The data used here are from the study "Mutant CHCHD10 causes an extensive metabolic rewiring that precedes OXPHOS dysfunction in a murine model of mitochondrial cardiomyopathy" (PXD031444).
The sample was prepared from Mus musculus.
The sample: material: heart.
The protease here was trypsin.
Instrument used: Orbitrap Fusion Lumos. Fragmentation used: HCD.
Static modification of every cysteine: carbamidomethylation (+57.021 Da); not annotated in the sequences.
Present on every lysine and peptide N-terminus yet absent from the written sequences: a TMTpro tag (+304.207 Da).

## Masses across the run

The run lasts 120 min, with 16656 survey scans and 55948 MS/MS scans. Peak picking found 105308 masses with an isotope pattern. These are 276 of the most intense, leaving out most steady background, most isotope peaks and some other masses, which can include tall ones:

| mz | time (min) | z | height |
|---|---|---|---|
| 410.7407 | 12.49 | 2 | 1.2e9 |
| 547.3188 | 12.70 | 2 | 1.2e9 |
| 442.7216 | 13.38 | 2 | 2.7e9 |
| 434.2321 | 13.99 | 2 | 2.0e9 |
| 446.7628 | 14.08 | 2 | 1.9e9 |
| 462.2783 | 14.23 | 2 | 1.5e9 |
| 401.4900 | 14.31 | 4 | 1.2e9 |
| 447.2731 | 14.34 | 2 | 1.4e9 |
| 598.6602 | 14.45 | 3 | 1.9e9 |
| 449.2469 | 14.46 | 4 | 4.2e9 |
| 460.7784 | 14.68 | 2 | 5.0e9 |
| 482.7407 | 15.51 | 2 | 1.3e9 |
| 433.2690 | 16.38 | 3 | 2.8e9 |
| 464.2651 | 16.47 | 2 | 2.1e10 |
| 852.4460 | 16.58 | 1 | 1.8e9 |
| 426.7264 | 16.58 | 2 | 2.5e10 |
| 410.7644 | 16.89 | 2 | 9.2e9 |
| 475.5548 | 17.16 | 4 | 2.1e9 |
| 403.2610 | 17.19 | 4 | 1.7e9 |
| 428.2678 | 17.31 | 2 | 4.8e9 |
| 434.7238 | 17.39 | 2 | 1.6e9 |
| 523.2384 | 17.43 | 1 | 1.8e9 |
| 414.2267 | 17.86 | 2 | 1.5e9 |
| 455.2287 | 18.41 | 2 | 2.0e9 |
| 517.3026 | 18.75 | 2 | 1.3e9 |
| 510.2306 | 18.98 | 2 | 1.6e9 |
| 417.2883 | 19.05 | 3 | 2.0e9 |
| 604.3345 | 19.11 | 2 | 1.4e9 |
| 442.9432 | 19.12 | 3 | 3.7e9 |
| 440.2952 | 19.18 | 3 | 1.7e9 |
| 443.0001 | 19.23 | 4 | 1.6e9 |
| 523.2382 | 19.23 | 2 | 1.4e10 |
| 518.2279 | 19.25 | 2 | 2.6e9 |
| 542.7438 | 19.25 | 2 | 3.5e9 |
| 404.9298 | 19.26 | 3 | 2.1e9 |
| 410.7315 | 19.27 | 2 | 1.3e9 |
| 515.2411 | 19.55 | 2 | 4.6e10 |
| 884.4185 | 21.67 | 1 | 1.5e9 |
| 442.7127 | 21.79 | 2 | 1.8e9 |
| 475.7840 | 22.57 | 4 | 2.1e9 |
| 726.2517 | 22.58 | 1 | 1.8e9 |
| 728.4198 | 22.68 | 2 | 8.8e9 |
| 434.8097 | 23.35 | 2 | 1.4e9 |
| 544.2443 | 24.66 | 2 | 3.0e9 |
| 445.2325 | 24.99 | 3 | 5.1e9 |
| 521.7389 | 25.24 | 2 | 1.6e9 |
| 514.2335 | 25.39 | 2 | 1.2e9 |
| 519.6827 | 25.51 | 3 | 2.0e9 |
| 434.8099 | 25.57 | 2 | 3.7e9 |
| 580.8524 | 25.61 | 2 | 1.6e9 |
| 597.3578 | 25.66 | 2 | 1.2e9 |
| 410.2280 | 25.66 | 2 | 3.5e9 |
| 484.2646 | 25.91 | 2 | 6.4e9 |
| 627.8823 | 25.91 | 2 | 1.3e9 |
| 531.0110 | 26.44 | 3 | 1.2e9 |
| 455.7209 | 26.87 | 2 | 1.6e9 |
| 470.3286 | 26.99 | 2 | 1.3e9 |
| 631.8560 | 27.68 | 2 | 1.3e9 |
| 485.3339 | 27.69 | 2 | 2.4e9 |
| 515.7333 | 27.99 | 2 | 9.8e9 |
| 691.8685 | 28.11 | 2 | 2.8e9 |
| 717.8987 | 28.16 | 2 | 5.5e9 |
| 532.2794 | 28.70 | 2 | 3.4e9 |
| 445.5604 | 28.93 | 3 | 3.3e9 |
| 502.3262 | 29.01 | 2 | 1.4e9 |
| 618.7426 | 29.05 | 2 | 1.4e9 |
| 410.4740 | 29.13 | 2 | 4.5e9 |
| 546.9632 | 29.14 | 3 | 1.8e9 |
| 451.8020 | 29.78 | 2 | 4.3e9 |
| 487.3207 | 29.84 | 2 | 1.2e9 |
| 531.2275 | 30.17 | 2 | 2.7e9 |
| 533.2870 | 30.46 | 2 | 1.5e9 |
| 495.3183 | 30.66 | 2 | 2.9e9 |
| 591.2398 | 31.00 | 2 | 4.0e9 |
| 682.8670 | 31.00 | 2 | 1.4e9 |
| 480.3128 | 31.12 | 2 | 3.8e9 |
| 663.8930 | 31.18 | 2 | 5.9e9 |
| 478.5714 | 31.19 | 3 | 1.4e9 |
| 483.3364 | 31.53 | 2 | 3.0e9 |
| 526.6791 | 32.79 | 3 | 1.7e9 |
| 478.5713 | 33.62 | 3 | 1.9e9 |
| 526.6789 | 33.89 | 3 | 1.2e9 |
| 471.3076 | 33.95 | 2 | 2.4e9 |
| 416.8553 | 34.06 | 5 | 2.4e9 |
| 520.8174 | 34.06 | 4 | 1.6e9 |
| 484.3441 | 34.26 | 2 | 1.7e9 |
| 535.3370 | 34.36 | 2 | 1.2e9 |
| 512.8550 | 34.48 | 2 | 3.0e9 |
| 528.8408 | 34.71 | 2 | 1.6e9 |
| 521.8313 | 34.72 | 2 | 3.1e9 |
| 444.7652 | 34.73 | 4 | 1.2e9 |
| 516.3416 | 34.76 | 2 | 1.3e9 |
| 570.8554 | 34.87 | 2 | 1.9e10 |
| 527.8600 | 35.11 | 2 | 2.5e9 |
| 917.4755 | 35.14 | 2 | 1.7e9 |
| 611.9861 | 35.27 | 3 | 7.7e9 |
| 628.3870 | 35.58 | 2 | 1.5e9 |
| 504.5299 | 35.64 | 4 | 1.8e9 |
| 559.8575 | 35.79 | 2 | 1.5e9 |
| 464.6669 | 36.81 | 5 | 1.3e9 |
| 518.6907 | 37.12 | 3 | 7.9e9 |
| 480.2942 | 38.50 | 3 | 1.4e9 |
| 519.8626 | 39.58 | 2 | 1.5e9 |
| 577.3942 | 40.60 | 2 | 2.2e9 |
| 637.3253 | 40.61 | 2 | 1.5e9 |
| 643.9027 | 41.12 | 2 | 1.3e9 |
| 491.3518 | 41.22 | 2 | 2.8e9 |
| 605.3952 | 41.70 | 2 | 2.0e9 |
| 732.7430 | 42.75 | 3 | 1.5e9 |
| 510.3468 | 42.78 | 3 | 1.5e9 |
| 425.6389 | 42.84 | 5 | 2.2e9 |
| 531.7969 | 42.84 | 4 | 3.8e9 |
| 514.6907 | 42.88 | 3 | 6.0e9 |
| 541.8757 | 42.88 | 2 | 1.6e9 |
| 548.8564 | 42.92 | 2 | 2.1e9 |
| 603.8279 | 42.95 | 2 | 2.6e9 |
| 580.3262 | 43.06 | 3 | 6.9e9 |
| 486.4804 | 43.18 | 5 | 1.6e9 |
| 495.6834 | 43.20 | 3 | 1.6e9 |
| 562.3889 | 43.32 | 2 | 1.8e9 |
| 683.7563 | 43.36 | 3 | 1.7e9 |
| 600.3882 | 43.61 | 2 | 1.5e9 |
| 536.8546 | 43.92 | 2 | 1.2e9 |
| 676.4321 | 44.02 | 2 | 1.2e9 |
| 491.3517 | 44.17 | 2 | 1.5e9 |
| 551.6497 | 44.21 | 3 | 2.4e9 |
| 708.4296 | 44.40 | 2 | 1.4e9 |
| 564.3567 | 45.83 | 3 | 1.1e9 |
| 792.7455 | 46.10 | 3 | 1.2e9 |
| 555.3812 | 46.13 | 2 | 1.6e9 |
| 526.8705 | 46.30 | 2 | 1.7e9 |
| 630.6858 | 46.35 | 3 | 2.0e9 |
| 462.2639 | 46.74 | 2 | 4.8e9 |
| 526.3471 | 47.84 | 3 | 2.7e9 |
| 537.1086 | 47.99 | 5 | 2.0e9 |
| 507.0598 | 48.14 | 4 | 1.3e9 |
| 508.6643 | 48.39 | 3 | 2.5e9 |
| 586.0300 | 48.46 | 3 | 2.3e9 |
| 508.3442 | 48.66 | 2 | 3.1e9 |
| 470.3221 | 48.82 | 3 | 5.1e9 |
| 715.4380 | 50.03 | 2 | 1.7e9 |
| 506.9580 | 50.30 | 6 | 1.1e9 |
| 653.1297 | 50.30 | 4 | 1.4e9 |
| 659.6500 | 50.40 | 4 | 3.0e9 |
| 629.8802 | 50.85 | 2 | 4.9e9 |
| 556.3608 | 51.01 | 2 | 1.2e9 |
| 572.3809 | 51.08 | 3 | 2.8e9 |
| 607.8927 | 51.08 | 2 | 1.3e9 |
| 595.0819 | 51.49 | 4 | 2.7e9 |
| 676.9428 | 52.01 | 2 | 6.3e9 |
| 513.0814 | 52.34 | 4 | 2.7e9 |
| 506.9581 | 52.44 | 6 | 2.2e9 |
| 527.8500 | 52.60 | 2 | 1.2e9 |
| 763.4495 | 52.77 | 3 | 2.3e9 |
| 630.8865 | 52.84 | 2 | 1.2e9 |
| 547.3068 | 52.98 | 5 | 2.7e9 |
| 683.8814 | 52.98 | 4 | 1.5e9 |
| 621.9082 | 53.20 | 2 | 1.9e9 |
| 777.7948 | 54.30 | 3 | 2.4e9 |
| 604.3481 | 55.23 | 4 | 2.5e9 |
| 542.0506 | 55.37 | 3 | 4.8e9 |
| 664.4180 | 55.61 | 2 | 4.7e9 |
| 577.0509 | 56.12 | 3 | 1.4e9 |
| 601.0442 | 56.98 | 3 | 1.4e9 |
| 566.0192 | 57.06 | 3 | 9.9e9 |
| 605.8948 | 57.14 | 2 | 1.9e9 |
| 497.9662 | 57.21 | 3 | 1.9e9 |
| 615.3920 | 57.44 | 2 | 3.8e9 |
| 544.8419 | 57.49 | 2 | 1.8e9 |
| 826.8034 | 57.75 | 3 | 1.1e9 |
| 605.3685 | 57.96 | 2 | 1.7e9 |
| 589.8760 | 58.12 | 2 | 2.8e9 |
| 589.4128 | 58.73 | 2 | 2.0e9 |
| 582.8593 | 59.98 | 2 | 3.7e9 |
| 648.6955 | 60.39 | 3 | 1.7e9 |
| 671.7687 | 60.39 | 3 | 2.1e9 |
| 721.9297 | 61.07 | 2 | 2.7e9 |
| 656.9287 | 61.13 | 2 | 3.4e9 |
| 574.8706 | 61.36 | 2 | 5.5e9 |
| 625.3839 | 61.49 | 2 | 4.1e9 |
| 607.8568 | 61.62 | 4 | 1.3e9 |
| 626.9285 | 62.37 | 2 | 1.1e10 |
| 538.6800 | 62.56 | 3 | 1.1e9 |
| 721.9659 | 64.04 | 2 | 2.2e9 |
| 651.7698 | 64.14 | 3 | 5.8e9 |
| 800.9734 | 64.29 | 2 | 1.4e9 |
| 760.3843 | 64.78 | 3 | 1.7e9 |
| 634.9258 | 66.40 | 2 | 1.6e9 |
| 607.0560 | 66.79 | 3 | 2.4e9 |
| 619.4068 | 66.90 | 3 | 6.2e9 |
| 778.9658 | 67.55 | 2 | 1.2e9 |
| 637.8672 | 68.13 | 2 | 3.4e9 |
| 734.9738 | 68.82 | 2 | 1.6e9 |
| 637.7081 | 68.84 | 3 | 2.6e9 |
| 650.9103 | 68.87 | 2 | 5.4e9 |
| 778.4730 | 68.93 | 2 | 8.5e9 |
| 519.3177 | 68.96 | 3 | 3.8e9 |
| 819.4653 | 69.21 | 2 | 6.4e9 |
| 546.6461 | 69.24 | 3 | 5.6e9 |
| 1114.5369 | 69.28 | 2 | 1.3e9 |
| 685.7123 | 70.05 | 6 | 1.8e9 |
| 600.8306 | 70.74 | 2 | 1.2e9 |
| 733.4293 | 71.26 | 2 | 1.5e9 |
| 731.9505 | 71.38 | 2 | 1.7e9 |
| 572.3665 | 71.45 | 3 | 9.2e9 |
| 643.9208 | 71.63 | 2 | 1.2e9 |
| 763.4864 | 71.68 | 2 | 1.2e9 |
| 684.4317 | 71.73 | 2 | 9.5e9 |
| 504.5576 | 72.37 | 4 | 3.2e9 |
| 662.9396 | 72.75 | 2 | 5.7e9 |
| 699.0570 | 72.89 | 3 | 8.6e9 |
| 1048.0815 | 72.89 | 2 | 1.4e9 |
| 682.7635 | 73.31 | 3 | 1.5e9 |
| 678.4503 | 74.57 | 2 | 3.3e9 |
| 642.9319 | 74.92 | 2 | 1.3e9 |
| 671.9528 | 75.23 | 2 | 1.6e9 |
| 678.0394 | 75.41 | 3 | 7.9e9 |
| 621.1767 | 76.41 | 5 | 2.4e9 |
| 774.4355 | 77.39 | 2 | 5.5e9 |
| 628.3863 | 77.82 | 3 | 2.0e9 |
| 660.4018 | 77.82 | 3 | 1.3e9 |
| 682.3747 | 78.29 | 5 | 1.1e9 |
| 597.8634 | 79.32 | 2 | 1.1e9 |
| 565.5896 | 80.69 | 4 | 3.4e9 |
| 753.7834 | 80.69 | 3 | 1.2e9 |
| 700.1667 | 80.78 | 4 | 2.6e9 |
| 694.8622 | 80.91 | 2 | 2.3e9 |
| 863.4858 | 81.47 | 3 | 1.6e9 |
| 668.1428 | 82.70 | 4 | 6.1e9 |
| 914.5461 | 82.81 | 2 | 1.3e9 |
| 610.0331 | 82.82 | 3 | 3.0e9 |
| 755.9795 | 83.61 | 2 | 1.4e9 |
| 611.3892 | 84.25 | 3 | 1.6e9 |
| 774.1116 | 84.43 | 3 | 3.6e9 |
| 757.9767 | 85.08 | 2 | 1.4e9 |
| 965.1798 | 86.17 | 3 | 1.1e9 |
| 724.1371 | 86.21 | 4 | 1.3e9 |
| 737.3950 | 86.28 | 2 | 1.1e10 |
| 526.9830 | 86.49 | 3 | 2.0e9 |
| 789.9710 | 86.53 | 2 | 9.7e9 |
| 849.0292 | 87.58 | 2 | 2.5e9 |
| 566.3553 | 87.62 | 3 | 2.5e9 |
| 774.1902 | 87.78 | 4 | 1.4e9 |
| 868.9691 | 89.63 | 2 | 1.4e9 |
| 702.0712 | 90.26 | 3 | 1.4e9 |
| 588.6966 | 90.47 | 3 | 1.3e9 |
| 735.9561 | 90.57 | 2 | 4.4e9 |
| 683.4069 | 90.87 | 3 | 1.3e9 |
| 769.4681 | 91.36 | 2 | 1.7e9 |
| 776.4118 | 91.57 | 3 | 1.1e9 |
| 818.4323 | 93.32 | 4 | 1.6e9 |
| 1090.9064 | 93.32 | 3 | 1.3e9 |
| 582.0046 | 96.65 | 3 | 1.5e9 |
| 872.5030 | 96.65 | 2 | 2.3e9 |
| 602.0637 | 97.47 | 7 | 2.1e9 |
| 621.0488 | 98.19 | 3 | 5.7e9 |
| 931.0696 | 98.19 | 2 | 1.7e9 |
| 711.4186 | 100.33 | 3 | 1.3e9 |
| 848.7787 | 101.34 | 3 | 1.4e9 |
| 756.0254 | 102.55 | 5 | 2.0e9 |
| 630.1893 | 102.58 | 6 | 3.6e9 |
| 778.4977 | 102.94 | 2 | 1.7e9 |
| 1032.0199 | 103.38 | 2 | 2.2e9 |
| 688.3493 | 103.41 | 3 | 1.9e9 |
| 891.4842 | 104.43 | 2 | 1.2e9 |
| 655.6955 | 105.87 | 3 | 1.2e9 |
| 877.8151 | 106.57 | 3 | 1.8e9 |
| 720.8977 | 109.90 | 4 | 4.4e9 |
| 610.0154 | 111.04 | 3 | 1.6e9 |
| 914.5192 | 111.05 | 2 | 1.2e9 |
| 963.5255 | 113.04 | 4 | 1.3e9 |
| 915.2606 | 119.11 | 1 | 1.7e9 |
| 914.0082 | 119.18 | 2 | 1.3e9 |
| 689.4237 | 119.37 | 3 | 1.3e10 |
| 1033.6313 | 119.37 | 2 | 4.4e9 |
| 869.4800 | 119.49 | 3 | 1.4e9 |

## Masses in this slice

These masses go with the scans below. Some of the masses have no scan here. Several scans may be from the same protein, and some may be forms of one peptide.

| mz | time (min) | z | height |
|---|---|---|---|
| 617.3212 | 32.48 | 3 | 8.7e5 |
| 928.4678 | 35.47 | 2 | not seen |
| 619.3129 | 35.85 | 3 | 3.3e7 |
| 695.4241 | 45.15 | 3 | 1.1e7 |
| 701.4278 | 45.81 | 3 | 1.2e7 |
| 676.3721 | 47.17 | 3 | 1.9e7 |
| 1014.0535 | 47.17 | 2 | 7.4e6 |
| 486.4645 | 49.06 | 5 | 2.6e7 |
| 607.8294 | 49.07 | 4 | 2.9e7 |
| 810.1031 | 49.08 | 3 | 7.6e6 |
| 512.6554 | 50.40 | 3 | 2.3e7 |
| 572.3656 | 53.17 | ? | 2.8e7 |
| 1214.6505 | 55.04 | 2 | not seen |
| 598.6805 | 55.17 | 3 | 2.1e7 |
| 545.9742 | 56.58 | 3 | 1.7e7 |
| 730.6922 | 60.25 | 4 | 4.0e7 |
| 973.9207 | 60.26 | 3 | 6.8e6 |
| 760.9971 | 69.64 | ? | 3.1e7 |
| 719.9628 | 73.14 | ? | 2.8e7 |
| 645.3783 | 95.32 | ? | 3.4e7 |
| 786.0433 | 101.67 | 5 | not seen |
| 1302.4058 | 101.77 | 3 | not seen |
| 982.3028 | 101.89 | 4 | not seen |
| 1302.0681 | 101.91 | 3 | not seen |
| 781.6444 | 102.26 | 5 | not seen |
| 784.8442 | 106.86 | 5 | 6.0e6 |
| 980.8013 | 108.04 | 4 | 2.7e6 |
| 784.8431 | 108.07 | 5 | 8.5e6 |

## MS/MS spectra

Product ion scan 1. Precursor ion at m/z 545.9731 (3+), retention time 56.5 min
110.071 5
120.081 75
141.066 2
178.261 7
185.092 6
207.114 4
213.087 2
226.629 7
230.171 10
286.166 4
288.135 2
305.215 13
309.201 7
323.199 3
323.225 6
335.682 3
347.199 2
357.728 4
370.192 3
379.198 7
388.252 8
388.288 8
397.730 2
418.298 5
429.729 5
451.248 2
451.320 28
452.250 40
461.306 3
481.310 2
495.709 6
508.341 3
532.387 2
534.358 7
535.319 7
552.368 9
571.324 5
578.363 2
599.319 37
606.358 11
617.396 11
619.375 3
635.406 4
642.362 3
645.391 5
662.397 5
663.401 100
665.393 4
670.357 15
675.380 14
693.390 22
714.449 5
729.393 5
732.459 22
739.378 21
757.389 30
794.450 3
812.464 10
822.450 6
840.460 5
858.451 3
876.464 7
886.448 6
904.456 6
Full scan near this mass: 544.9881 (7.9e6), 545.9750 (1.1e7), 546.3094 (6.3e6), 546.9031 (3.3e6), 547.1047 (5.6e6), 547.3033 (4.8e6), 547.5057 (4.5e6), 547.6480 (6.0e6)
Candidates, best first:
  M(ox)FASFPT(-h2o)TK [75%]
  M(ox)FASFPTT(-h2o)K [15%]
Source protein: Alpha globin 1 (Hba-a1, Q91VB8)
What each peak is, taking the likeliest candidate:
120.08 → imm(F)
452.25 → b1
599.32 → b2
757.39 → b4
451.32 → y1
693.39 → b4-CH4SO
732.46 → y4
739.38 → b4-H2O
670.36 → b3
305.22 → intact tag
606.36 → b3-CH4SO
617.40 → y3-H2O
552.37 → y2
535.32 → b2-CH4SO
876.46 → a5
309.20 → y3-H2O(2+)
534.36 → y2-H2O
904.46 → b5
886.45 → b5-H2O
185.09 → int T(-h2o)T
729.39 → a4
714.45 → y4-H2O
571.32 → a2
840.46 → b5-CH4SO
635.41 → y3
357.73 → y4-H2O(2+)
642.36 → a3

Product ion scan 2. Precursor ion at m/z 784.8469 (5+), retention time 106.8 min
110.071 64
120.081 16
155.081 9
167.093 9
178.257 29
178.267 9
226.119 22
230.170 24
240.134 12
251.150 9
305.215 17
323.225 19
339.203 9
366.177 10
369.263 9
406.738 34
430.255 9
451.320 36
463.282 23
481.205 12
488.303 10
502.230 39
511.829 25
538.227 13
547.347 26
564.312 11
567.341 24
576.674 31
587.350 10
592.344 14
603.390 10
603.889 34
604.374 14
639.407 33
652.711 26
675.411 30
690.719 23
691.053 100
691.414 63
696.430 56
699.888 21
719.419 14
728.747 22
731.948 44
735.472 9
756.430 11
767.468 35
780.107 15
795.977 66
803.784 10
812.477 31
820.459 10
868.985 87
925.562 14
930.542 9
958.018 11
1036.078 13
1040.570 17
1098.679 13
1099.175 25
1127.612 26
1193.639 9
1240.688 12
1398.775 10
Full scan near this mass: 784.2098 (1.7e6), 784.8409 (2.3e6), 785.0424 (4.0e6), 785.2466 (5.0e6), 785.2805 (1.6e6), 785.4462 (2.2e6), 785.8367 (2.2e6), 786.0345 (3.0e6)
Candidates, best first:
  KVADALANAAGHLDDLPGALSALSDLHAH(ox)K [90%]
Source protein: Alpha globin 1 (Hba-a1, Q91VB8)
What each peak is:
691.05 → b15(3+)
868.99 → y14(2+)
795.98 → b11(2+)
110.07 → imm(H)
696.43 → b8(2+)
731.95 → b9(2+)
451.32 → y1
767.47 → b10(2+)
603.89 → b6(2+)
406.74 → y4(2+)
639.41 → b7(2+)
812.48 → y4
576.67 → b12(3+)
675.41 → y3
652.71 → b14(3+)
547.35 → b5(2+)
1127.61 → y7
511.83 → b4(2+)
463.28 → y5(2+)
728.75 → b16(3+)
226.12 → int PGA
699.89 → y10(2+)
305.22 → intact tag
780.11 → b18(3+)
604.37 → y2
925.56 → y5
1036.08 → b15(2+)
1240.69 → y8
481.21 → int HLDD
756.43 → y11(2+)
564.31 → y7(2+)
820.46 → y13(2+)
803.78 → b19(3+)
366.18 → int HLD
1398.78 → y10
587.35 → y2-NH3
369.26 → b1(2+)
251.15 → int HL
155.08 → int PG
339.20 → int LPGA

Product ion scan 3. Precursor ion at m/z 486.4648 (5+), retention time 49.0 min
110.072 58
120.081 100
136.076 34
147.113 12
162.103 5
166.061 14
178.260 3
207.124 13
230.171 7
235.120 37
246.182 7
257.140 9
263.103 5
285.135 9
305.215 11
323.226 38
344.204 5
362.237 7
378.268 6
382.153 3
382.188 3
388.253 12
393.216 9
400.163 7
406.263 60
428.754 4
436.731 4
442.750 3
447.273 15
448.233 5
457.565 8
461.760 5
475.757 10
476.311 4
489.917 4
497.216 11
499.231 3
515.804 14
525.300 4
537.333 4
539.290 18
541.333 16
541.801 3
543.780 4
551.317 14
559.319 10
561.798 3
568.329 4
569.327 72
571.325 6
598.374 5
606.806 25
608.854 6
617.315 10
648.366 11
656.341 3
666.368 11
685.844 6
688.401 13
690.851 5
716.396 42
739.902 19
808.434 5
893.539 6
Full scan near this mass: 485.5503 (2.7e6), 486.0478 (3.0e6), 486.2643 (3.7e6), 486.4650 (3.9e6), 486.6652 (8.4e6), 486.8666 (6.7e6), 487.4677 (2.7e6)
Candidates, best first:
  TYFPHFDVSHGSAQVK [99%]
Source protein: Alpha globin 1 (Hba-a1, Q91VB8)
What each peak is:
120.08 → imm(F)
569.33 → b2
406.26 → b1
110.07 → imm(H)
716.40 → b3
235.12 → int PH
136.08 → imm(Y)
606.81 → b7(2+)
739.90 → y11(2+)
539.29 → y12(3+)
541.33 → a2
447.27 → y6(2+)
515.80 → y7(2+)
551.32 → b2-H2O
207.12 → int PH-CO
688.40 → a3
305.22 → intact tag
666.37 → y10(2+)
497.22 → int PHFD
559.32 → y8(2+)
475.76 → b5(2+)
285.14 → int HF
257.14 → int HF-CO
400.16 → int HFD
608.85 → y9(2+)
893.54 → y6
378.27 → a1
690.85 → b9-H2O(2+)
808.43 → y12(2+)
263.10 → int FD
344.20 → y7(3+)
656.34 → b8(2+)
499.23 → int HFDV
382.19 → int FPH

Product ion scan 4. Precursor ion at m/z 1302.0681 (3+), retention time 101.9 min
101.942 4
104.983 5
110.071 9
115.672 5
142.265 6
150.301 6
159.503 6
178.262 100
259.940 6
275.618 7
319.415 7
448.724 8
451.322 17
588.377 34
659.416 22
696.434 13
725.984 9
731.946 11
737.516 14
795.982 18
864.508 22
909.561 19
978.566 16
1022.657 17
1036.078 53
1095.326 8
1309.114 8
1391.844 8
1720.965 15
Against scan 2, the neutral mass is about 16.02 Da lighter. Shared peaks include scan 2's b8(2+), b9(2+), b11(2+), b15(2+) and y1. Shifted by that mass: that scan's y5 to 909.56.
Candidates, best first:
  KVADALANAAGHLDDLPGALSALSDLHAHK [90%]
Source protein: Alpha globin 1 (Hba-a1, Q91VB8)
What each peak is:
1036.08 → b15(2+)
588.38 → y2
864.51 → b12(2+)
659.42 → y3
909.56 → y5
795.98 → b11(2+)
1022.66 → b4
451.32 → y1
978.57 → b14(2+)
1720.97 → y14
737.52 → b1
696.43 → b8(2+)
731.95 → b9(2+)
110.07 → imm(H)
1391.84 → b8

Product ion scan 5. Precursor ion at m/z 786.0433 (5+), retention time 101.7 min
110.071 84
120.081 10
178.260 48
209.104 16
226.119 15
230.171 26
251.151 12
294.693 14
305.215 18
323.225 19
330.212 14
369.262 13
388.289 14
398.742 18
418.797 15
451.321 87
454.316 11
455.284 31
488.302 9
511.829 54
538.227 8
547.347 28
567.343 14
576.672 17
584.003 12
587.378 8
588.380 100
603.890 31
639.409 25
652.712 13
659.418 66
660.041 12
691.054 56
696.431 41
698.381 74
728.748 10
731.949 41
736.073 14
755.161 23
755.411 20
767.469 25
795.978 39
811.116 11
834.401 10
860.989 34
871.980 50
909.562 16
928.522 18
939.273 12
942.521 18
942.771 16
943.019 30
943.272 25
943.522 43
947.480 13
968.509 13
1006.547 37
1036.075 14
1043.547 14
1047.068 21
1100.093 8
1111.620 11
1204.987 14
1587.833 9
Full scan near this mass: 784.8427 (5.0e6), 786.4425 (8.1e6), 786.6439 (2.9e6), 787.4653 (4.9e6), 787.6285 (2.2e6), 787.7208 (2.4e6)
Against scan 4, this peptide measures about 22.00 Da heavier. Shared peaks include that scan's b8(2+), b9(2+), b11(2+), y1, y2, y3 and y5. Moved by the same mass, divided by the ion's charge: scan 4's b15(2+) to 1047.07.
Candidates, best first:
  KVADALANAAGHLDDLPGALSALSDLHAHK, carrying a sodium ion in place of a proton (+21.982 Da) at an undetermined site [90%]
Source protein: Alpha globin 1 (Hba-a1, Q91VB8)
What each peak is:
588.38 → y2
451.32 → y1
110.07 → imm(H)
698.38 → b15(3+)
659.42 → y3
511.83 → b4(2+)
731.95 → b9(2+)
696.43 → b8(2+)
795.98 → b11(2+)
1006.55 → b25(3+)
860.99 → y14(2+)
603.89 → b6(2+)
455.28 → y5(2+)
547.35 → b5(2+)
767.47 → b10(2+)
639.41 → b7(2+)
1047.07 → b15(2+)
398.74 → y4(2+)
305.22 → intact tag
576.67 → b12(3+)
209.10 → int HA
909.56 → y5
226.12 → int PGA
418.80 → b2(2+)
294.69 → y2(2+)
1043.55 → y17(2+)
330.21 → y3(2+)
736.07 → b16(3+)
369.26 → b1(2+)
251.15 → int HL
660.04 → b14(3+)
811.12 → b19(3+)
1111.62 → y7
454.32 → b3(2+)
1100.09 → y18(2+)

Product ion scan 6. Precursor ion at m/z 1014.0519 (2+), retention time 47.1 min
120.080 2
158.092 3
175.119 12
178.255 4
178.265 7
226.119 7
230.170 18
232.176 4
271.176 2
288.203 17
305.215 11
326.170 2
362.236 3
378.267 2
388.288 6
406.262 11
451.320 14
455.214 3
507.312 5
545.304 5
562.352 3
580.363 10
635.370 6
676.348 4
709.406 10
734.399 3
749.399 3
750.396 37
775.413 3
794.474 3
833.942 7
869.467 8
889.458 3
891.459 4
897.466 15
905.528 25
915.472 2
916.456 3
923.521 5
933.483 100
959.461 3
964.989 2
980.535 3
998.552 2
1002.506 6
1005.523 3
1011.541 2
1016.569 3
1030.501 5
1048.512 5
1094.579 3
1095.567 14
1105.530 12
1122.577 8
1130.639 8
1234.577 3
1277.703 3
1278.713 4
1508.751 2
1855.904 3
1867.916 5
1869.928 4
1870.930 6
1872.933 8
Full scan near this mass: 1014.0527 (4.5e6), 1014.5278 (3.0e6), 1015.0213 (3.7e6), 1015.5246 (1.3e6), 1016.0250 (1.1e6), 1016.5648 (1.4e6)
Candidates, best first:
  TTQDFPQPVEEK [99%]
Source protein: Ubiquinol-cytochrome c reductase complex assembly factor 1 (Uqcc1, Q9CWU6)
What each peak is:
750.40 → b4
905.53 → y5
897.47 → b5
451.32 → y1
406.26 → b1
305.22 → intact tag
580.36 → y2
709.41 → y3
1130.64 → y7
869.47 → a5
1122.58 → b7
635.37 → b3
507.31 → b2
1278.71 → y8 M+1
1094.58 → a7
562.35 → y2-H2O
455.21 → int PVEE
1277.70 → y8
120.08 → imm(F)
326.17 → int PVE
378.27 → a1

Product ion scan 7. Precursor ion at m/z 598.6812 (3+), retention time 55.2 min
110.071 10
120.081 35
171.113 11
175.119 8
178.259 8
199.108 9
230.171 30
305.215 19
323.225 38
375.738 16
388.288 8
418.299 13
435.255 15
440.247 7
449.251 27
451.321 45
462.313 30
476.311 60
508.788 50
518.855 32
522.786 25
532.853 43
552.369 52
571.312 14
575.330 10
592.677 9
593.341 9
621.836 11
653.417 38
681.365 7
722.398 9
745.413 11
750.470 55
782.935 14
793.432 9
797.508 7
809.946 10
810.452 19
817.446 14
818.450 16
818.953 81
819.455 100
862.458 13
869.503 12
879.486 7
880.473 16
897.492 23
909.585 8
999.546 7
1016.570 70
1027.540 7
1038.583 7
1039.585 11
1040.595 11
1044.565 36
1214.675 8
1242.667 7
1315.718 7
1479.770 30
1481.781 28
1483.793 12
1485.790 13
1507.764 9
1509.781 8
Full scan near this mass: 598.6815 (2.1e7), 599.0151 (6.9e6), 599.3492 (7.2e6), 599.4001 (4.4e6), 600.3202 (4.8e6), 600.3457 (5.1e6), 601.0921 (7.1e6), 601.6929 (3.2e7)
Candidates, best first:
  RMFASFPTTK [99%]
Source protein: Alpha globin 1 (Hba-a1, Q91VB8)
What each peak is:
1016.57 → a6
750.47 → y4
552.37 → y2
451.32 → y1
653.42 → y3
1044.57 → b6
120.08 → imm(F)
449.25 → b5(2+)
522.79 → b6(2+)
897.49 → b5
305.22 → intact tag
375.74 → y4(2+)
880.47 → b5-NH3
571.31 → b7(2+)
869.50 → a5
621.84 → b8(2+)
575.33 → b2-NH3
592.68 → prec-H2O(3+)
722.40 → b3-NH3
793.43 → b4-NH3
1214.68 → a8
1027.54 → b6-NH3
1315.72 → y9-H2O
1242.67 → b8
879.49 → b5-H2O
1038.58 → y7-NH3
440.25 → b5-H2O(2+)

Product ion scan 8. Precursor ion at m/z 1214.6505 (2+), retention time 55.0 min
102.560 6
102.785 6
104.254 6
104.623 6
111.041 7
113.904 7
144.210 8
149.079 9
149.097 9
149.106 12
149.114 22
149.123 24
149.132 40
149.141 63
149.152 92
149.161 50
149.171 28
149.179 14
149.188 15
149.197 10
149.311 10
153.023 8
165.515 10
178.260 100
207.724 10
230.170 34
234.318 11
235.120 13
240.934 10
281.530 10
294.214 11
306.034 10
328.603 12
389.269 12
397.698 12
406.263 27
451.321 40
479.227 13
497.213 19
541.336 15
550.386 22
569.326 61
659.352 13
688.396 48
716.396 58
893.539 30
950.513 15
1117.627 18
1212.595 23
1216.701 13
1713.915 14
The same neutral mass as scan 3, at another charge, but 6 min later. The peaks in common include that scan's b1, b2, b3 and y6.
Candidates, best first:
  TYFPHFDVSHGSAQVK [99%]
Source protein: Alpha globin 1 (Hba-a1, Q91VB8)
What each peak is:
569.33 → b2
716.40 → b3
688.40 → a3
451.32 → y1
893.54 → y6
406.26 → b1
1212.60 → b7
550.39 → y2
497.21 → int PHFD
1117.63 → y8
950.51 → b5
541.34 → a2
1216.70 → y9

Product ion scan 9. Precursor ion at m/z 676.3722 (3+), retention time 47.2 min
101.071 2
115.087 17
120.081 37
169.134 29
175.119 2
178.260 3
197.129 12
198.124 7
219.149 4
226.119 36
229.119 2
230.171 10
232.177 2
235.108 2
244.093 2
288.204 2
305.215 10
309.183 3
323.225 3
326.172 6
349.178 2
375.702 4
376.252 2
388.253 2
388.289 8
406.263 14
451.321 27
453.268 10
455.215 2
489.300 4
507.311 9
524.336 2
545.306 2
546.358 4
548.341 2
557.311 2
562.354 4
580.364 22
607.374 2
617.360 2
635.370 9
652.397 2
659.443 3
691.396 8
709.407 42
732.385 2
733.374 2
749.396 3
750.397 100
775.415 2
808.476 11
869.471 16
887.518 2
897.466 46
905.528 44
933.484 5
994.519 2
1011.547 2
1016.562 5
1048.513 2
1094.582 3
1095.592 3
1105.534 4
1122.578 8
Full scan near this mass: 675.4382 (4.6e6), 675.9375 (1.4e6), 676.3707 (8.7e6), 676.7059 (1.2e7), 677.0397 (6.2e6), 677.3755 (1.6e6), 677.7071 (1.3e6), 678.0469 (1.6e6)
The same neutral mass as scan 6, at another charge and at about the same time. Recurring here: scan 6's b3, b4, b5, b7, y1, y2, y3 and y5.
Candidates, best first:
  TTQDFPQPVEEK [99%]
Source protein: Ubiquinol-cytochrome c reductase complex assembly factor 1 (Uqcc1, Q9CWU6)
What each peak is:
750.40 → b4
897.47 → b5
905.53 → y5
709.41 → y3
120.08 → imm(F)
226.12 → int PQ
169.13 → int PV-CO
451.32 → y1
580.36 → y2
869.47 → a5
406.26 → b1
197.13 → int PV
808.48 → y4
305.22 → intact tag
453.27 → y5(2+)
635.37 → b3
507.31 → b2
691.40 → y3-H2O
1122.58 → b7
198.12 → int PQ-CO
326.17 → int PVE
1016.56 → y6-NH3
562.35 → y2-H2O
489.30 → b2-H2O
1095.59 → a7 M+1
1094.58 → a7
887.52 → y5-H2O
244.09 → int QD
732.39 → b4-H2O
557.31 → y7-NH3(2+)
229.12 → int VE
733.37 → b4-NH3
455.22 → int PVEE
101.07 → imm(Q)
607.37 → a3
617.36 → b3-H2O
994.52 → b6

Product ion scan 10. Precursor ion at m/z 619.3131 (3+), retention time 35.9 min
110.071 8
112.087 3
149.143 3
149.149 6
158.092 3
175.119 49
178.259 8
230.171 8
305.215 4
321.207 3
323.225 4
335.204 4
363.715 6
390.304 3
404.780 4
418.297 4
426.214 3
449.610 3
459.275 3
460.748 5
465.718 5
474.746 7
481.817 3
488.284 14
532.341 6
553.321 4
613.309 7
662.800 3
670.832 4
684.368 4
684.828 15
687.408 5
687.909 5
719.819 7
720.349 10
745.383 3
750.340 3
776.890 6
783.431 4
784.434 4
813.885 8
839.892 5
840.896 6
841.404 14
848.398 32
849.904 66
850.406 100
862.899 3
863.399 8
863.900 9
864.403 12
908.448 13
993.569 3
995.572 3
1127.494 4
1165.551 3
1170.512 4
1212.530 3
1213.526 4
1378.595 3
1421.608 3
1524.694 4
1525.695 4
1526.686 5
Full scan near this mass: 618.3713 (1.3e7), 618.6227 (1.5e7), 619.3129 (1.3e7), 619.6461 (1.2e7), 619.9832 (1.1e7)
Candidates, best first: not identified

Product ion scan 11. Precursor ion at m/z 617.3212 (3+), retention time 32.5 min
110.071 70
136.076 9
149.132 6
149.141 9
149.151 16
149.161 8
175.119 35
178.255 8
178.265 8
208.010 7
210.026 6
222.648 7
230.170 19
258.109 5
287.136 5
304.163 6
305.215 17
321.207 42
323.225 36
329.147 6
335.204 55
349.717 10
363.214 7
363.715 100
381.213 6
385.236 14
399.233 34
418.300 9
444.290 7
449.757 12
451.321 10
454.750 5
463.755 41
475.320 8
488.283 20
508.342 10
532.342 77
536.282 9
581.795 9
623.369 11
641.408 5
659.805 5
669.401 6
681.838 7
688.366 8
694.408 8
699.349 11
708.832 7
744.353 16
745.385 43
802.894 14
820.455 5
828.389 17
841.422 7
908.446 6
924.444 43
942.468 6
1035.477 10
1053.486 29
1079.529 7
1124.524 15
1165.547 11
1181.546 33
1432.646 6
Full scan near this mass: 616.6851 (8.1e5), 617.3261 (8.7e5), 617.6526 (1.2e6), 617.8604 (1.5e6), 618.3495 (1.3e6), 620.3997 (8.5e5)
Candidates, best first: none found

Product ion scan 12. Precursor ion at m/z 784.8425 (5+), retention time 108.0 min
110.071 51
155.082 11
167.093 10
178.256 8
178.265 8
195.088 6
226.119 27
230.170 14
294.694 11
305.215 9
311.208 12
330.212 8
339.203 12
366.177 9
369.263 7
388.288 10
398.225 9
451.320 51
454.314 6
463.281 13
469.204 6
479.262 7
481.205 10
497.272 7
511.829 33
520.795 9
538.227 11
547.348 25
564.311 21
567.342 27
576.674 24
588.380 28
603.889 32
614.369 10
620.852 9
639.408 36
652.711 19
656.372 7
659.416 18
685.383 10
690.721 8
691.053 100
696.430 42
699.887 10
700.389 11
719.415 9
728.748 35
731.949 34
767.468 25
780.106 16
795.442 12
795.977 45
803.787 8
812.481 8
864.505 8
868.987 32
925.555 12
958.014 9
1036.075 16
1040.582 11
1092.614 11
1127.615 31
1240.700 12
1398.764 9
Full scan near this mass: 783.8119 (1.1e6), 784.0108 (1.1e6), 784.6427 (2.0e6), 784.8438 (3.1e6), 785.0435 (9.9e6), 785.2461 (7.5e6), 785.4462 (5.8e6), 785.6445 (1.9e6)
Same precursor as scan 2. A modification may sit on another residue here, which would move the fragments between the two sites. The peaks in common include that scan's y5, y5(2+), y7, y7(2+), y8, y10, y10(2+) and y14(2+).
Candidates, best first:
  KVADALANAAGHLDDLPGALSALSDLH(ox)AHK [75%]
Source protein: Alpha globin 1 (Hba-a1, Q91VB8), if the peptide is right
What each peak is:
691.05 → b15(3+)
451.32 → y1
110.07 → imm(H)
795.98 → b11(2+)
696.43 → b8(2+)
639.41 → b7(2+)
728.75 → b16(3+)
731.95 → b9(2+)
511.83 → b4(2+)
603.89 → b6(2+)
868.99 → y14(2+)
1127.62 → y7
588.38 → y2
226.12 → int PGA
767.47 → b10(2+)
547.35 → b5(2+)
576.67 → b12(3+)
564.31 → y7(2+)
652.71 → b14(3+)
659.42 → y3
780.11 → b18(3+)
1036.08 → b15(2+)
463.28 → y5(2+)
339.20 → int LPGA
795.44 → y4-NH3
925.56 → y5
1240.70 → y8
700.39 → y10(2+) M+1
294.69 → y2(2+)
1040.58 → y6
155.08 → int PG
1092.61 → b16(2+)
481.21 → int HLDD
614.37 → b13(3+)
699.89 → y10(2+)
167.09 → int GH-CO
620.85 → y8(2+)
305.22 → intact tag
366.18 → int HLD
520.80 → y6(2+)
398.23 → y4-NH3(2+)
1398.76 → y10
864.51 → b12(2+)
330.21 → y3(2+)
803.79 → b19(3+)
369.26 → b1(2+)
656.37 → y9(2+)
497.27 → int PGALSA
469.20 → int SDLH(ox)
454.31 → b3(2+)
195.09 → int GH

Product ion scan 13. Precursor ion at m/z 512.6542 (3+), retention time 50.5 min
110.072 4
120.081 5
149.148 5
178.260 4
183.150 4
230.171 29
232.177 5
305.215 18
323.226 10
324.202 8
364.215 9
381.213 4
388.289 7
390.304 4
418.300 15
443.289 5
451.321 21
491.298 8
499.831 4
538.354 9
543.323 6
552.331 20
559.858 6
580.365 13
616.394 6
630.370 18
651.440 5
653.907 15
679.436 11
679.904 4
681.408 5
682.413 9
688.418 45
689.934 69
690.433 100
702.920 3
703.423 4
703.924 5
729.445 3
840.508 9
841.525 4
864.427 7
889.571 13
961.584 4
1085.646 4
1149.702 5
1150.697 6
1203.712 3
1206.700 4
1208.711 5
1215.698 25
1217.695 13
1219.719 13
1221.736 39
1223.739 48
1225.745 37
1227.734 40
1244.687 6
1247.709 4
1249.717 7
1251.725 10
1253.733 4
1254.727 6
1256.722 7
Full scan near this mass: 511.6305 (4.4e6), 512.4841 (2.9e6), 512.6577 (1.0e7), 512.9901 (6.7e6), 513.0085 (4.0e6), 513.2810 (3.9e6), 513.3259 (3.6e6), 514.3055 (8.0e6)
Candidates, best first:
  WRPLVEK [90%]
Source protein: Ubiquinol-cytochrome c reductase complex assembly factor 1 (Uqcc1, Q9CWU6)
What each peak is:
451.32 → y1
305.22 → intact tag
630.37 → b2-NH3
580.37 → y2
889.57 → y5
679.44 → y3
840.51 → b4-NH3
364.22 → b3-NH3(2+)
324.20 → b2(2+)
491.30 → b1
543.32 → b6(2+)
1085.65 → b6

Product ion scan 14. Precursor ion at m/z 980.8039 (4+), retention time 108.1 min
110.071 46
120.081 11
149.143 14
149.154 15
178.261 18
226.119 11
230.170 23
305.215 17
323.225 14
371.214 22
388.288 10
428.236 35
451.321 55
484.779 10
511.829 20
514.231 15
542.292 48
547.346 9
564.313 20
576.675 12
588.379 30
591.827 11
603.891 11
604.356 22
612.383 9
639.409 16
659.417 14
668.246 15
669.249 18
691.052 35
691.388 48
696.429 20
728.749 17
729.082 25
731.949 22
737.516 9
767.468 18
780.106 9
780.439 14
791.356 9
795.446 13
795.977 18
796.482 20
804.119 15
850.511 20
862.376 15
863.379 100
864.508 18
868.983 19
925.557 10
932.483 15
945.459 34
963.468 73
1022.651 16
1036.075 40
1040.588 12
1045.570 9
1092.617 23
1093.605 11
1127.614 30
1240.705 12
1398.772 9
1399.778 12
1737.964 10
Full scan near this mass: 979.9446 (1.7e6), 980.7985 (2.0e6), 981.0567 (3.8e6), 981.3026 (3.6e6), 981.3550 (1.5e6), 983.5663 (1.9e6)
Same neutral mass as scan 2, at another charge. A modification may sit on another residue here, which would move the fragments between the two sites. The peaks in common include that scan's b18(3+), y1, y5, y7, y7(2+), y8, y10 and y14(2+).
Candidates, best first:
  KVADALANAAGHLDDLPGALSALSDLH(ox)AHK [55%]
Source protein: Alpha globin 1 (Hba-a1, Q91VB8), if the peptide is right
What each peak is:
451.32 → y1
691.39 → b15(3+) M+1
110.07 → imm(H)
1036.08 → b15(2+)
691.05 → b15(3+)
1127.61 → y7
588.38 → y2
729.08 → b16(3+) M+1
1092.62 → b16(2+)
731.95 → b9(2+)
564.31 → y7(2+)
696.43 → b8(2+)
796.48 → b11(2+) M+1
511.83 → b4(2+)
868.98 → y14(2+)
795.98 → b11(2+)
864.51 → b12(2+)
767.47 → b10(2+)
305.22 → intact tag
728.75 → b16(3+)
639.41 → b7(2+)
1022.65 → b4
780.44 → b18(3+) M+1
659.42 → y3
795.45 → y4-NH3
1240.71 → y8
576.68 → b12(3+)
1399.78 → y10 M+1
1040.59 → y6
603.89 → b6(2+)
226.12 → int PGA
925.56 → y5
737.52 → b1
780.11 → b18(3+)
547.35 → b5(2+)
1398.77 → y10

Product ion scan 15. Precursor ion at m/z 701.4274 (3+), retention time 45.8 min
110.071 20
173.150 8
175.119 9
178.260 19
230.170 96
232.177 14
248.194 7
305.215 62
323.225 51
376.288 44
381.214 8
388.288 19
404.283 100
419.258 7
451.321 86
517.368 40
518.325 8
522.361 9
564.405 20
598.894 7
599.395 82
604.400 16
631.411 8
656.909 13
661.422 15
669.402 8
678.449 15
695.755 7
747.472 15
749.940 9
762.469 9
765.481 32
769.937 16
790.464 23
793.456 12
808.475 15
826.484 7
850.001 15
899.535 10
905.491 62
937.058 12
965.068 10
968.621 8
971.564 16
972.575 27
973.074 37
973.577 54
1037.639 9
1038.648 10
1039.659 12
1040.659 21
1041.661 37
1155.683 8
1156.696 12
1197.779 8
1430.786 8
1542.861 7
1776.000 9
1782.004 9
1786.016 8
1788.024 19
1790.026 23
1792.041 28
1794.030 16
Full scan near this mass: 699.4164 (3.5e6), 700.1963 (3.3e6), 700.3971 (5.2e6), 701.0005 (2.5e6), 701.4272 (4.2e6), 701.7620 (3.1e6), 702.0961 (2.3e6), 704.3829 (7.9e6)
Candidates, best first:
  VLSGEDKSNIK [99%]
Source protein: Alpha globin 1 (Hba-a1, Q91VB8)
What each peak is:
404.28 → b1
451.32 → y1
599.40 → y5(2+)
305.22 → intact tag
905.49 → b6
376.29 → a1
517.37 → b2
765.48 → y4
790.46 → b5
564.41 → y2
604.40 → b3
769.94 → b9(2+)
678.45 → y3
850.00 → y10(2+)
747.47 → y4-H2O
661.42 → b4
656.91 → y6(2+)
793.46 → y9(2+)
749.94 → y8(2+)
762.47 → a5
669.40 → b7(2+)
1197.78 → y5
695.76 → prec-NH3(3+)
826.48 → b10(2+)

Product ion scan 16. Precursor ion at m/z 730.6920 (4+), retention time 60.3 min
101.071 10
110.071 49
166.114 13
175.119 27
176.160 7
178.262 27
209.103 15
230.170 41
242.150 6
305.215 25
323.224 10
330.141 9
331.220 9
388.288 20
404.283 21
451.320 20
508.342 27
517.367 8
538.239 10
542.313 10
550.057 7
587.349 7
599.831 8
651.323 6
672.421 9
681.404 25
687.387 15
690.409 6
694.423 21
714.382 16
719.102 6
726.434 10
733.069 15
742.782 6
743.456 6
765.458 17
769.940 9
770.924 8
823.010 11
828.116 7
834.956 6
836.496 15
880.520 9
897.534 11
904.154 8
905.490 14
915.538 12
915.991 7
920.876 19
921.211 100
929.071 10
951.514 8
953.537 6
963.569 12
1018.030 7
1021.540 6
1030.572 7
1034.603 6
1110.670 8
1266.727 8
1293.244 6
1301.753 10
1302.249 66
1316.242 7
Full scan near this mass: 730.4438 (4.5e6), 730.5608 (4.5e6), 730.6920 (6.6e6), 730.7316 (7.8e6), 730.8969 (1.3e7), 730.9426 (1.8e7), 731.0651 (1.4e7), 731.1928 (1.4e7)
Against scan 15, this peptide measures about 817.48 Da heavier. Recurring here: scan 15's b1, b2, b6, b9(2+) and y1.
Candidates, best first:
  VLSGEDKSNIKAAWGK [99%]
Source protein: Alpha globin 1 (Hba-a1, Q91VB8)
What each peak is:
508.34 → y2
305.22 → intact tag
694.42 → y3
404.28 → b1
451.32 → y1
765.46 → y4
836.50 → y5
905.49 → b6
726.43 → prec-NH3(4+)
769.94 → b9(2+)
672.42 → y10(3+)
517.37 → b2
719.10 → b12(3+)
742.78 → b13(3+)

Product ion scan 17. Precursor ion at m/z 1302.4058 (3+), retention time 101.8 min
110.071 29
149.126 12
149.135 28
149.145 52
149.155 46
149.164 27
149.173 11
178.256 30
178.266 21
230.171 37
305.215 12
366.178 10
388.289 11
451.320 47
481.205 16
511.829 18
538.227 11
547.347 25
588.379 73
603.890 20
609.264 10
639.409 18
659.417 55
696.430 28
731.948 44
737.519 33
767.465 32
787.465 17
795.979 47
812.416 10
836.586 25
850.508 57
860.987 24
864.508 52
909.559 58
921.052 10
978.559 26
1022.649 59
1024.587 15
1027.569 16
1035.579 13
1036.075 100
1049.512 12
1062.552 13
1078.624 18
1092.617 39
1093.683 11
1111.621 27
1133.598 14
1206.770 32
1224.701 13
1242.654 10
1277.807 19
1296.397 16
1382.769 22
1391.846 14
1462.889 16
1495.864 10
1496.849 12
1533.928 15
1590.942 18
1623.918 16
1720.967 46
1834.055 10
Candidates, best first:
  KVADALANAAGHLDDLPGALSALSDLHAHK selected as M+1 [99%]
Source protein: Alpha globin 1 (Hba-a1, Q91VB8)
What each peak is:
1036.08 → b15(2+)
588.38 → y2
1022.65 → b4
909.56 → y5
659.42 → y3
864.51 → b12(2+)
795.98 → b11(2+)
451.32 → y1
1720.97 → y14
731.95 → b9(2+)
1092.62 → b16(2+)
737.52 → b1
1206.77 → b6
767.47 → b10(2+)
110.07 → imm(H)
696.43 → b8(2+)
1111.62 → y7
978.56 → b14(2+)
547.35 → b5(2+)
836.59 → b2
860.99 → y14(2+)
1382.77 → y10
603.89 → b6(2+)
1277.81 → b7
1590.94 → b11
639.41 → b7(2+)
511.83 → b4(2+)
787.47 → b11-NH3(2+)
1027.57 → b15-NH3(2+)
1296.40 → prec-NH3(3+)
1462.89 → b9
1623.92 → y13
481.21 → int HLDD
1533.93 → b10
1024.59 → y6
1391.85 → b8
1224.70 → y8
305.22 → intact tag
1093.68 → b5
1495.86 → y11
1834.06 → y15
366.18 → int HLD
921.05 → b13(2+)

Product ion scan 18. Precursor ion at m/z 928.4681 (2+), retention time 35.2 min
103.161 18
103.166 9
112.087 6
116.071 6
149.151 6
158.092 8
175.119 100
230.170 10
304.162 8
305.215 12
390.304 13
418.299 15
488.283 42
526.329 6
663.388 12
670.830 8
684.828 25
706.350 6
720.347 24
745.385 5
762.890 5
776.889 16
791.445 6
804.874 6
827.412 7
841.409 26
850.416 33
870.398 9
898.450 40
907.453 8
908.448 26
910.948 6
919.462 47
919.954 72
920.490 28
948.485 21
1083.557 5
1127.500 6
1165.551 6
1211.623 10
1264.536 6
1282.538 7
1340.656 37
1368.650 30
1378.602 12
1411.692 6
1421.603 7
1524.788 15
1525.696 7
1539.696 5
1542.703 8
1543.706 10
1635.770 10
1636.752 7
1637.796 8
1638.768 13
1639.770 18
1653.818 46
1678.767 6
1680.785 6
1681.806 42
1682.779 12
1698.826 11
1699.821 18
Candidates, best first:
  IGGHGAEYGAEALER + a sodium ion in place of a proton (+21.982 Da) (site open) [90%]
Source protein: Alpha globin 1 (Hba-a1, Q91VB8)
What each peak is:
175.12 → y1
919.95 → prec-NH3(2+)
919.46 → prec-H2O(2+)
1653.82 → a14
488.28 → y4
1681.81 → b14
1340.66 → a11
1368.65 → b11
920.49 → a7
841.41 → b14(2+)
908.45 → y8
684.83 → b11(2+)
720.35 → b12(2+)
948.49 → b7
776.89 → b13(2+)
418.30 → b1
390.30 → a1
305.22 → intact tag
304.16 → y2
158.09 → y1-NH3
1421.60 → y14-NH3
112.09 → imm(R-NH3)
745.39 → y7

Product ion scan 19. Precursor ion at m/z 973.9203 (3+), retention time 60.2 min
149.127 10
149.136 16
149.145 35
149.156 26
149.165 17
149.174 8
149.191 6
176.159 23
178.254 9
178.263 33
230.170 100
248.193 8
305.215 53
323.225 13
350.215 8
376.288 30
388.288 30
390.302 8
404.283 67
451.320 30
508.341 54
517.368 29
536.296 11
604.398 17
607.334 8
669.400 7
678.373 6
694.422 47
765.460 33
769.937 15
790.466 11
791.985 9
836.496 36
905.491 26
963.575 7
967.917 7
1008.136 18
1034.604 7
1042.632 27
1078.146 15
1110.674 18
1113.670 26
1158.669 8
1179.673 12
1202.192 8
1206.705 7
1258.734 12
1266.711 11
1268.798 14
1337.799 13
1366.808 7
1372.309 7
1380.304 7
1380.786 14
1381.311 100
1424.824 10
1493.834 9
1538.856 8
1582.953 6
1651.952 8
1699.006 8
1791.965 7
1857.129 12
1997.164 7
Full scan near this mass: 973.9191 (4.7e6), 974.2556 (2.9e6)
The same neutral mass as scan 16, at another charge and at about the same time. The peaks in common include scan 16's b2, b6, b9(2+), y1, y2, y3, y4 and y5.
Candidates, best first:
  VLSGEDKSNIKAAWGK [99%]
Source protein: Alpha globin 1 (Hba-a1, Q91VB8)
What each peak is:
404.28 → b1
508.34 → y2
305.22 → intact tag
694.42 → y3
836.50 → y5
765.46 → y4
451.32 → y1
376.29 → a1
517.37 → b2
1042.63 → b11(2+)
905.49 → b6
1113.67 → b13(2+)
1008.14 → y10(2+)
604.40 → b3
1078.15 → b12(2+)
769.94 → b9(2+)
1268.80 → y6
1337.80 → b7
1258.73 → y15(2+)
790.47 → b5
1424.82 → b8
791.99 → y9(2+)
1651.95 → b10
1202.19 → y14(2+)
1538.86 → b9
1158.67 → y13(2+)
967.92 → prec-H2O(3+)
669.40 → b7(2+)
1206.71 → b14(2+)
1582.95 → y9

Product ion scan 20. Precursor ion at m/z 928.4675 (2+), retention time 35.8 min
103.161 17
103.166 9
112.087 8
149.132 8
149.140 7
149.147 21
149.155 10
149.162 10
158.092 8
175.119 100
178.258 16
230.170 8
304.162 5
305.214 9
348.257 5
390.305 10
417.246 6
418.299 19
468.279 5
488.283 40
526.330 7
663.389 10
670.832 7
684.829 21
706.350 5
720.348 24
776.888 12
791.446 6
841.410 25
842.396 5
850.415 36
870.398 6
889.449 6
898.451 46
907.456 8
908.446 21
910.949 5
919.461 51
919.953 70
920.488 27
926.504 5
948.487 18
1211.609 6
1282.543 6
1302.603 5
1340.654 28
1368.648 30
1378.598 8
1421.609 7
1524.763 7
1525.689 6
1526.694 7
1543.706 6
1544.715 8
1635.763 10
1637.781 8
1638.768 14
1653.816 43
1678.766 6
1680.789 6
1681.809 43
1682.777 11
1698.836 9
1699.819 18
Candidates, best first:
  IGGHGAEYGAEALER with a sodium ion in place of a proton (+21.982 Da); the site is not settled [40%]
Source protein: Alpha globin 1 (Hba-a1, Q91VB8), if the peptide is right
What each peak is:
175.12 → y1
919.95 → prec-NH3(2+)
919.46 → prec-H2O(2+)
1681.81 → b14
1653.82 → a14
488.28 → y4
1368.65 → b11
1340.65 → a11
920.49 → a7
841.41 → b14(2+)
720.35 → b12(2+)
684.83 → b11(2+)
908.45 → y8
418.30 → b1
948.49 → b7
776.89 → b13(2+)
390.31 → a1
305.21 → intact tag
158.09 → y1-NH3
112.09 → imm(R-NH3)
1421.61 → y14-NH3
417.25 → y3
304.16 → y2

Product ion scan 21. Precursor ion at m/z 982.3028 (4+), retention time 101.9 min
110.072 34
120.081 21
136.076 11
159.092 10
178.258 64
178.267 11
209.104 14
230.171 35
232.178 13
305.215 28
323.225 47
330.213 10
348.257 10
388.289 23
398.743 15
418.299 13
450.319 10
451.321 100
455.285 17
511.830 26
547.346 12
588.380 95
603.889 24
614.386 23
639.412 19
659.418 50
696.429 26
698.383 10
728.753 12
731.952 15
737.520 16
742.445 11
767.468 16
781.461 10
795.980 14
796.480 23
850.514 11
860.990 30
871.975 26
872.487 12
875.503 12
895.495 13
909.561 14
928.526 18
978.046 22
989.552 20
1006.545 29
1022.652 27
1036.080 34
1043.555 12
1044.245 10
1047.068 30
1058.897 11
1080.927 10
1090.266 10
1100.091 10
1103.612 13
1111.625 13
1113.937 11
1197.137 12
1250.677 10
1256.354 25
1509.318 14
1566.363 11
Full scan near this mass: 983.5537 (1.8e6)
The same neutral mass as scan 5, at another charge and at about the same time. Shared peaks include scan 5's y3(2+), y4(2+), y5, y5(2+), y7, y14(2+), y17(2+) and y18(2+).
Candidates, best first:
  KVADALANAAGHLDDLPGALSALSDLHAHK plus a sodium ion in place of a proton (+21.982 Da), site not determined [90%]
Source protein: Alpha globin 1 (Hba-a1, Q91VB8)
What each peak is:
451.32 → y1
588.38 → y2
659.42 → y3
110.07 → imm(H)
860.99 → y14(2+)
1047.07 → b15(2+)
1006.55 → b25(3+)
305.22 → intact tag
1022.65 → b4
696.43 → b8(2+)
511.83 → b4(2+)
603.89 → b6(2+)
796.48 → y4
978.05 → prec-NH3(4+)
989.55 → b14(2+)
639.41 → b7(2+)
455.29 → y5(2+)
737.52 → b1
767.47 → b10(2+)
398.74 → y4(2+)
731.95 → b9(2+)
909.56 → y5
1509.32 → b25(2+)
795.98 → b11(2+)
209.10 → int HA
1103.61 → b16(2+)
1111.63 → y7
547.35 → b5(2+)
1043.56 → y17(2+)
1197.14 → y20(2+)
698.38 → b15(3+)
330.21 → y3(2+)
1100.09 → y18(2+)
1044.25 → b26(3+)

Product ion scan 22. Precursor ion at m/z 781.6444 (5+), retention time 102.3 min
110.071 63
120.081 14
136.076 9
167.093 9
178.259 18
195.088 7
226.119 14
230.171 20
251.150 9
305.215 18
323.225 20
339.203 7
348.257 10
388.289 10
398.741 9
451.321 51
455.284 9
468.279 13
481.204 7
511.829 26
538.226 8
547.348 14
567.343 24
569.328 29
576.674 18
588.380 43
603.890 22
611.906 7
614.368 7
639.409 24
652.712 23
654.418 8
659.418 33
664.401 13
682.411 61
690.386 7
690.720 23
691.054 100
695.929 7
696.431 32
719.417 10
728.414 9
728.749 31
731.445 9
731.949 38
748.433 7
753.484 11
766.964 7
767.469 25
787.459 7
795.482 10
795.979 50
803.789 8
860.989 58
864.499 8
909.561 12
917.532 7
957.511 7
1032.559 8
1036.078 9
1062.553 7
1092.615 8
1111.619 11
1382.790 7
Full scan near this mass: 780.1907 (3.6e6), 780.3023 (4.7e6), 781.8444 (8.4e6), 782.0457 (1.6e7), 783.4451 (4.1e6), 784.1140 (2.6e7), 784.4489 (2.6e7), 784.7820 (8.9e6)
The same neutral mass as scan 4, in a different charge state and at about the same time. Recurring here: that scan's b8(2+), b9(2+), b11(2+), b15(2+), y1, y2, y3 and y5.
Candidates, best first:
  KVADALANAAGHLDDLPGALSALSDLHAHK [99%]
Source protein: Alpha globin 1 (Hba-a1, Q91VB8)
What each peak is:
691.05 → b15(3+)
110.07 → imm(H)
860.99 → y14(2+)
451.32 → y1
795.98 → b11(2+)
588.38 → y2
731.95 → b9(2+)
659.42 → y3
696.43 → b8(2+)
728.75 → b16(3+)
511.83 → b4(2+)
767.47 → b10(2+)
639.41 → b7(2+)
652.71 → b14(3+)
603.89 → b6(2+)
305.22 → intact tag
576.67 → b12(3+)
547.35 → b5(2+)
226.12 → int PGA
909.56 → y5
1111.62 → y7
167.09 → int GH-CO
1036.08 → b15(2+)
398.74 → y4(2+)
455.28 → y5(2+)
251.15 → int HL
1032.56 → y17(2+)
803.79 → b19(3+)
1092.62 → b16(2+)
787.46 → b11-NH3(2+)
748.43 → y11(2+)
917.53 → y15(2+)
614.37 → b13(3+)
339.20 → int LPGA
481.20 → int HLDD
195.09 → int GH

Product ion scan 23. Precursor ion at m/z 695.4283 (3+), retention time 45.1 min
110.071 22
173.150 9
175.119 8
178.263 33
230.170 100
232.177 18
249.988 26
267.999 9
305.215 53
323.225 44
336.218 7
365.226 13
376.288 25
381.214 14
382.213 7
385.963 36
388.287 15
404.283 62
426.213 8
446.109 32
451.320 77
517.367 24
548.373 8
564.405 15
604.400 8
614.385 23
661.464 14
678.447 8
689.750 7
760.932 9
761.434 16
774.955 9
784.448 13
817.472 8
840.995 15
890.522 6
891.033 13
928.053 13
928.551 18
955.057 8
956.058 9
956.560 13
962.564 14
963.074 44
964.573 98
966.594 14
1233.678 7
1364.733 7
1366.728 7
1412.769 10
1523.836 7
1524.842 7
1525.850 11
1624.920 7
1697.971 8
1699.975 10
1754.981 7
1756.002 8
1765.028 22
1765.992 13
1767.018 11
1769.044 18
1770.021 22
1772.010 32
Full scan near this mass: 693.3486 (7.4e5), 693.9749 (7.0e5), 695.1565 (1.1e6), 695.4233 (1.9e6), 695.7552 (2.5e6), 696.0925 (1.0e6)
Candidates, best first:
  VLSGED(-h2o)KSNIK [40%]
  VLSGE(-h2o)DKSNIK [30%]
  VLSGEDKS(-h2o)NIK [15%]
Source protein: Alpha globin 1 (Hba-a1, Q91VB8)
What each peak is, taking the likeliest candidate:
451.32 → y1
404.28 → b1
305.22 → intact tag
376.29 → a1
517.37 → b2
761.43 → b9(2+) M+1
564.41 → y2
841.00 → y10(2+)
784.45 → y9(2+)
760.93 → b9(2+)
678.45 → y3
817.47 → b10(2+)
604.40 → b3
689.75 → prec-NH3(3+)

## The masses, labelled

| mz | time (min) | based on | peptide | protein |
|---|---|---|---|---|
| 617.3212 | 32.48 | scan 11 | unlabelled | - |
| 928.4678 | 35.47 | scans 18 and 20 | IGGHGAEYGAEALER + a sodium ion in place of a proton (+21.982 Da) (site open) | Hba-a1 |
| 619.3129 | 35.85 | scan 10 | unlabelled | - |
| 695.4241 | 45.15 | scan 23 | VLSGED(-h2o)KSNIK (site uncertain) | Hba-a1 |
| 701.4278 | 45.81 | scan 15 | VLSGEDKSNIK | Hba-a1 |
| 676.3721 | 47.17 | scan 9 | TTQDFPQPVEEK | Uqcc1 |
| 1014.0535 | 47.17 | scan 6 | TTQDFPQPVEEK | Uqcc1 |
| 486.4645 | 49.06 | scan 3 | TYFPHFDVSHGSAQVK | Hba-a1 |
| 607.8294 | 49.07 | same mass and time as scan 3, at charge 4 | TYFPHFDVSHGSAQVK | Hba-a1 |
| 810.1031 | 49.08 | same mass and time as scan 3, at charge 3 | TYFPHFDVSHGSAQVK | Hba-a1 |
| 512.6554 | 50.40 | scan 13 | WRPLVEK | Uqcc1 |
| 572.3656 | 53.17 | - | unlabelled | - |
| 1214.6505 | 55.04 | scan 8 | TYFPHFDVSHGSAQVK | Hba-a1 |
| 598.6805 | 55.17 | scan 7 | RMFASFPTTK | Hba-a1 |
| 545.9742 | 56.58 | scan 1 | M(ox)FASFPT(-h2o)TK (site uncertain) | Hba-a1 |
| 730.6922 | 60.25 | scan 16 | VLSGEDKSNIKAAWGK | Hba-a1 |
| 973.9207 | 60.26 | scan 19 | VLSGEDKSNIKAAWGK | Hba-a1 |
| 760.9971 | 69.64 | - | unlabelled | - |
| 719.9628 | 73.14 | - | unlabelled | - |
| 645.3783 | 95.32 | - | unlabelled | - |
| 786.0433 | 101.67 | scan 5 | KVADALANAAGHLDDLPGALSALSDLHAHK, carrying a sodium ion in place of a proton (+21.982 Da) at an undetermined site | Hba-a1 |
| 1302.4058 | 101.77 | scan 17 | KVADALANAAGHLDDLPGALSALSDLHAHK selected as M+1 | Hba-a1 |
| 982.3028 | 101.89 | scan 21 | KVADALANAAGHLDDLPGALSALSDLHAHK with a sodium ion in place of a proton (+21.982 Da) (unlocalised) | Hba-a1 |
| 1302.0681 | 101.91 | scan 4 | KVADALANAAGHLDDLPGALSALSDLHAHK | Hba-a1 |
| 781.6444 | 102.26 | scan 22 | KVADALANAAGHLDDLPGALSALSDLHAHK | Hba-a1 |
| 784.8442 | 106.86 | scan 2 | KVADALANAAGHLDDLPGALSALSDLHAH(ox)K | Hba-a1 |
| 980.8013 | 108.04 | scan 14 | KVADALANAAGHLDDLPGALSALSDLH(ox)AHK (uncertain) | Hba-a1, if the peptide is right |
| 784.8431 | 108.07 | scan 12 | KVADALANAAGHLDDLPGALSALSDLH(ox)AHK (uncertain) | Hba-a1, if the peptide is right |

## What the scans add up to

- Scans 1, 2, 3, 4, 5, 7, 8, 15, 16, 17, 18, 19, 21, 22 and 23: 7 peptides of Alpha globin 1 (Hba-a1, Q91VB8). These scans cover residues 2-57 and 62-91 of its 142 residues. Scans 12, 14 and 20 may belong here too.
- Scans 6, 9 and 13: 2 peptides of Ubiquinol-cytochrome c reductase complex assembly factor 1 (Uqcc1, Q9CWU6). These scans cover residues 74-85 and 271-277 of its 295 residues.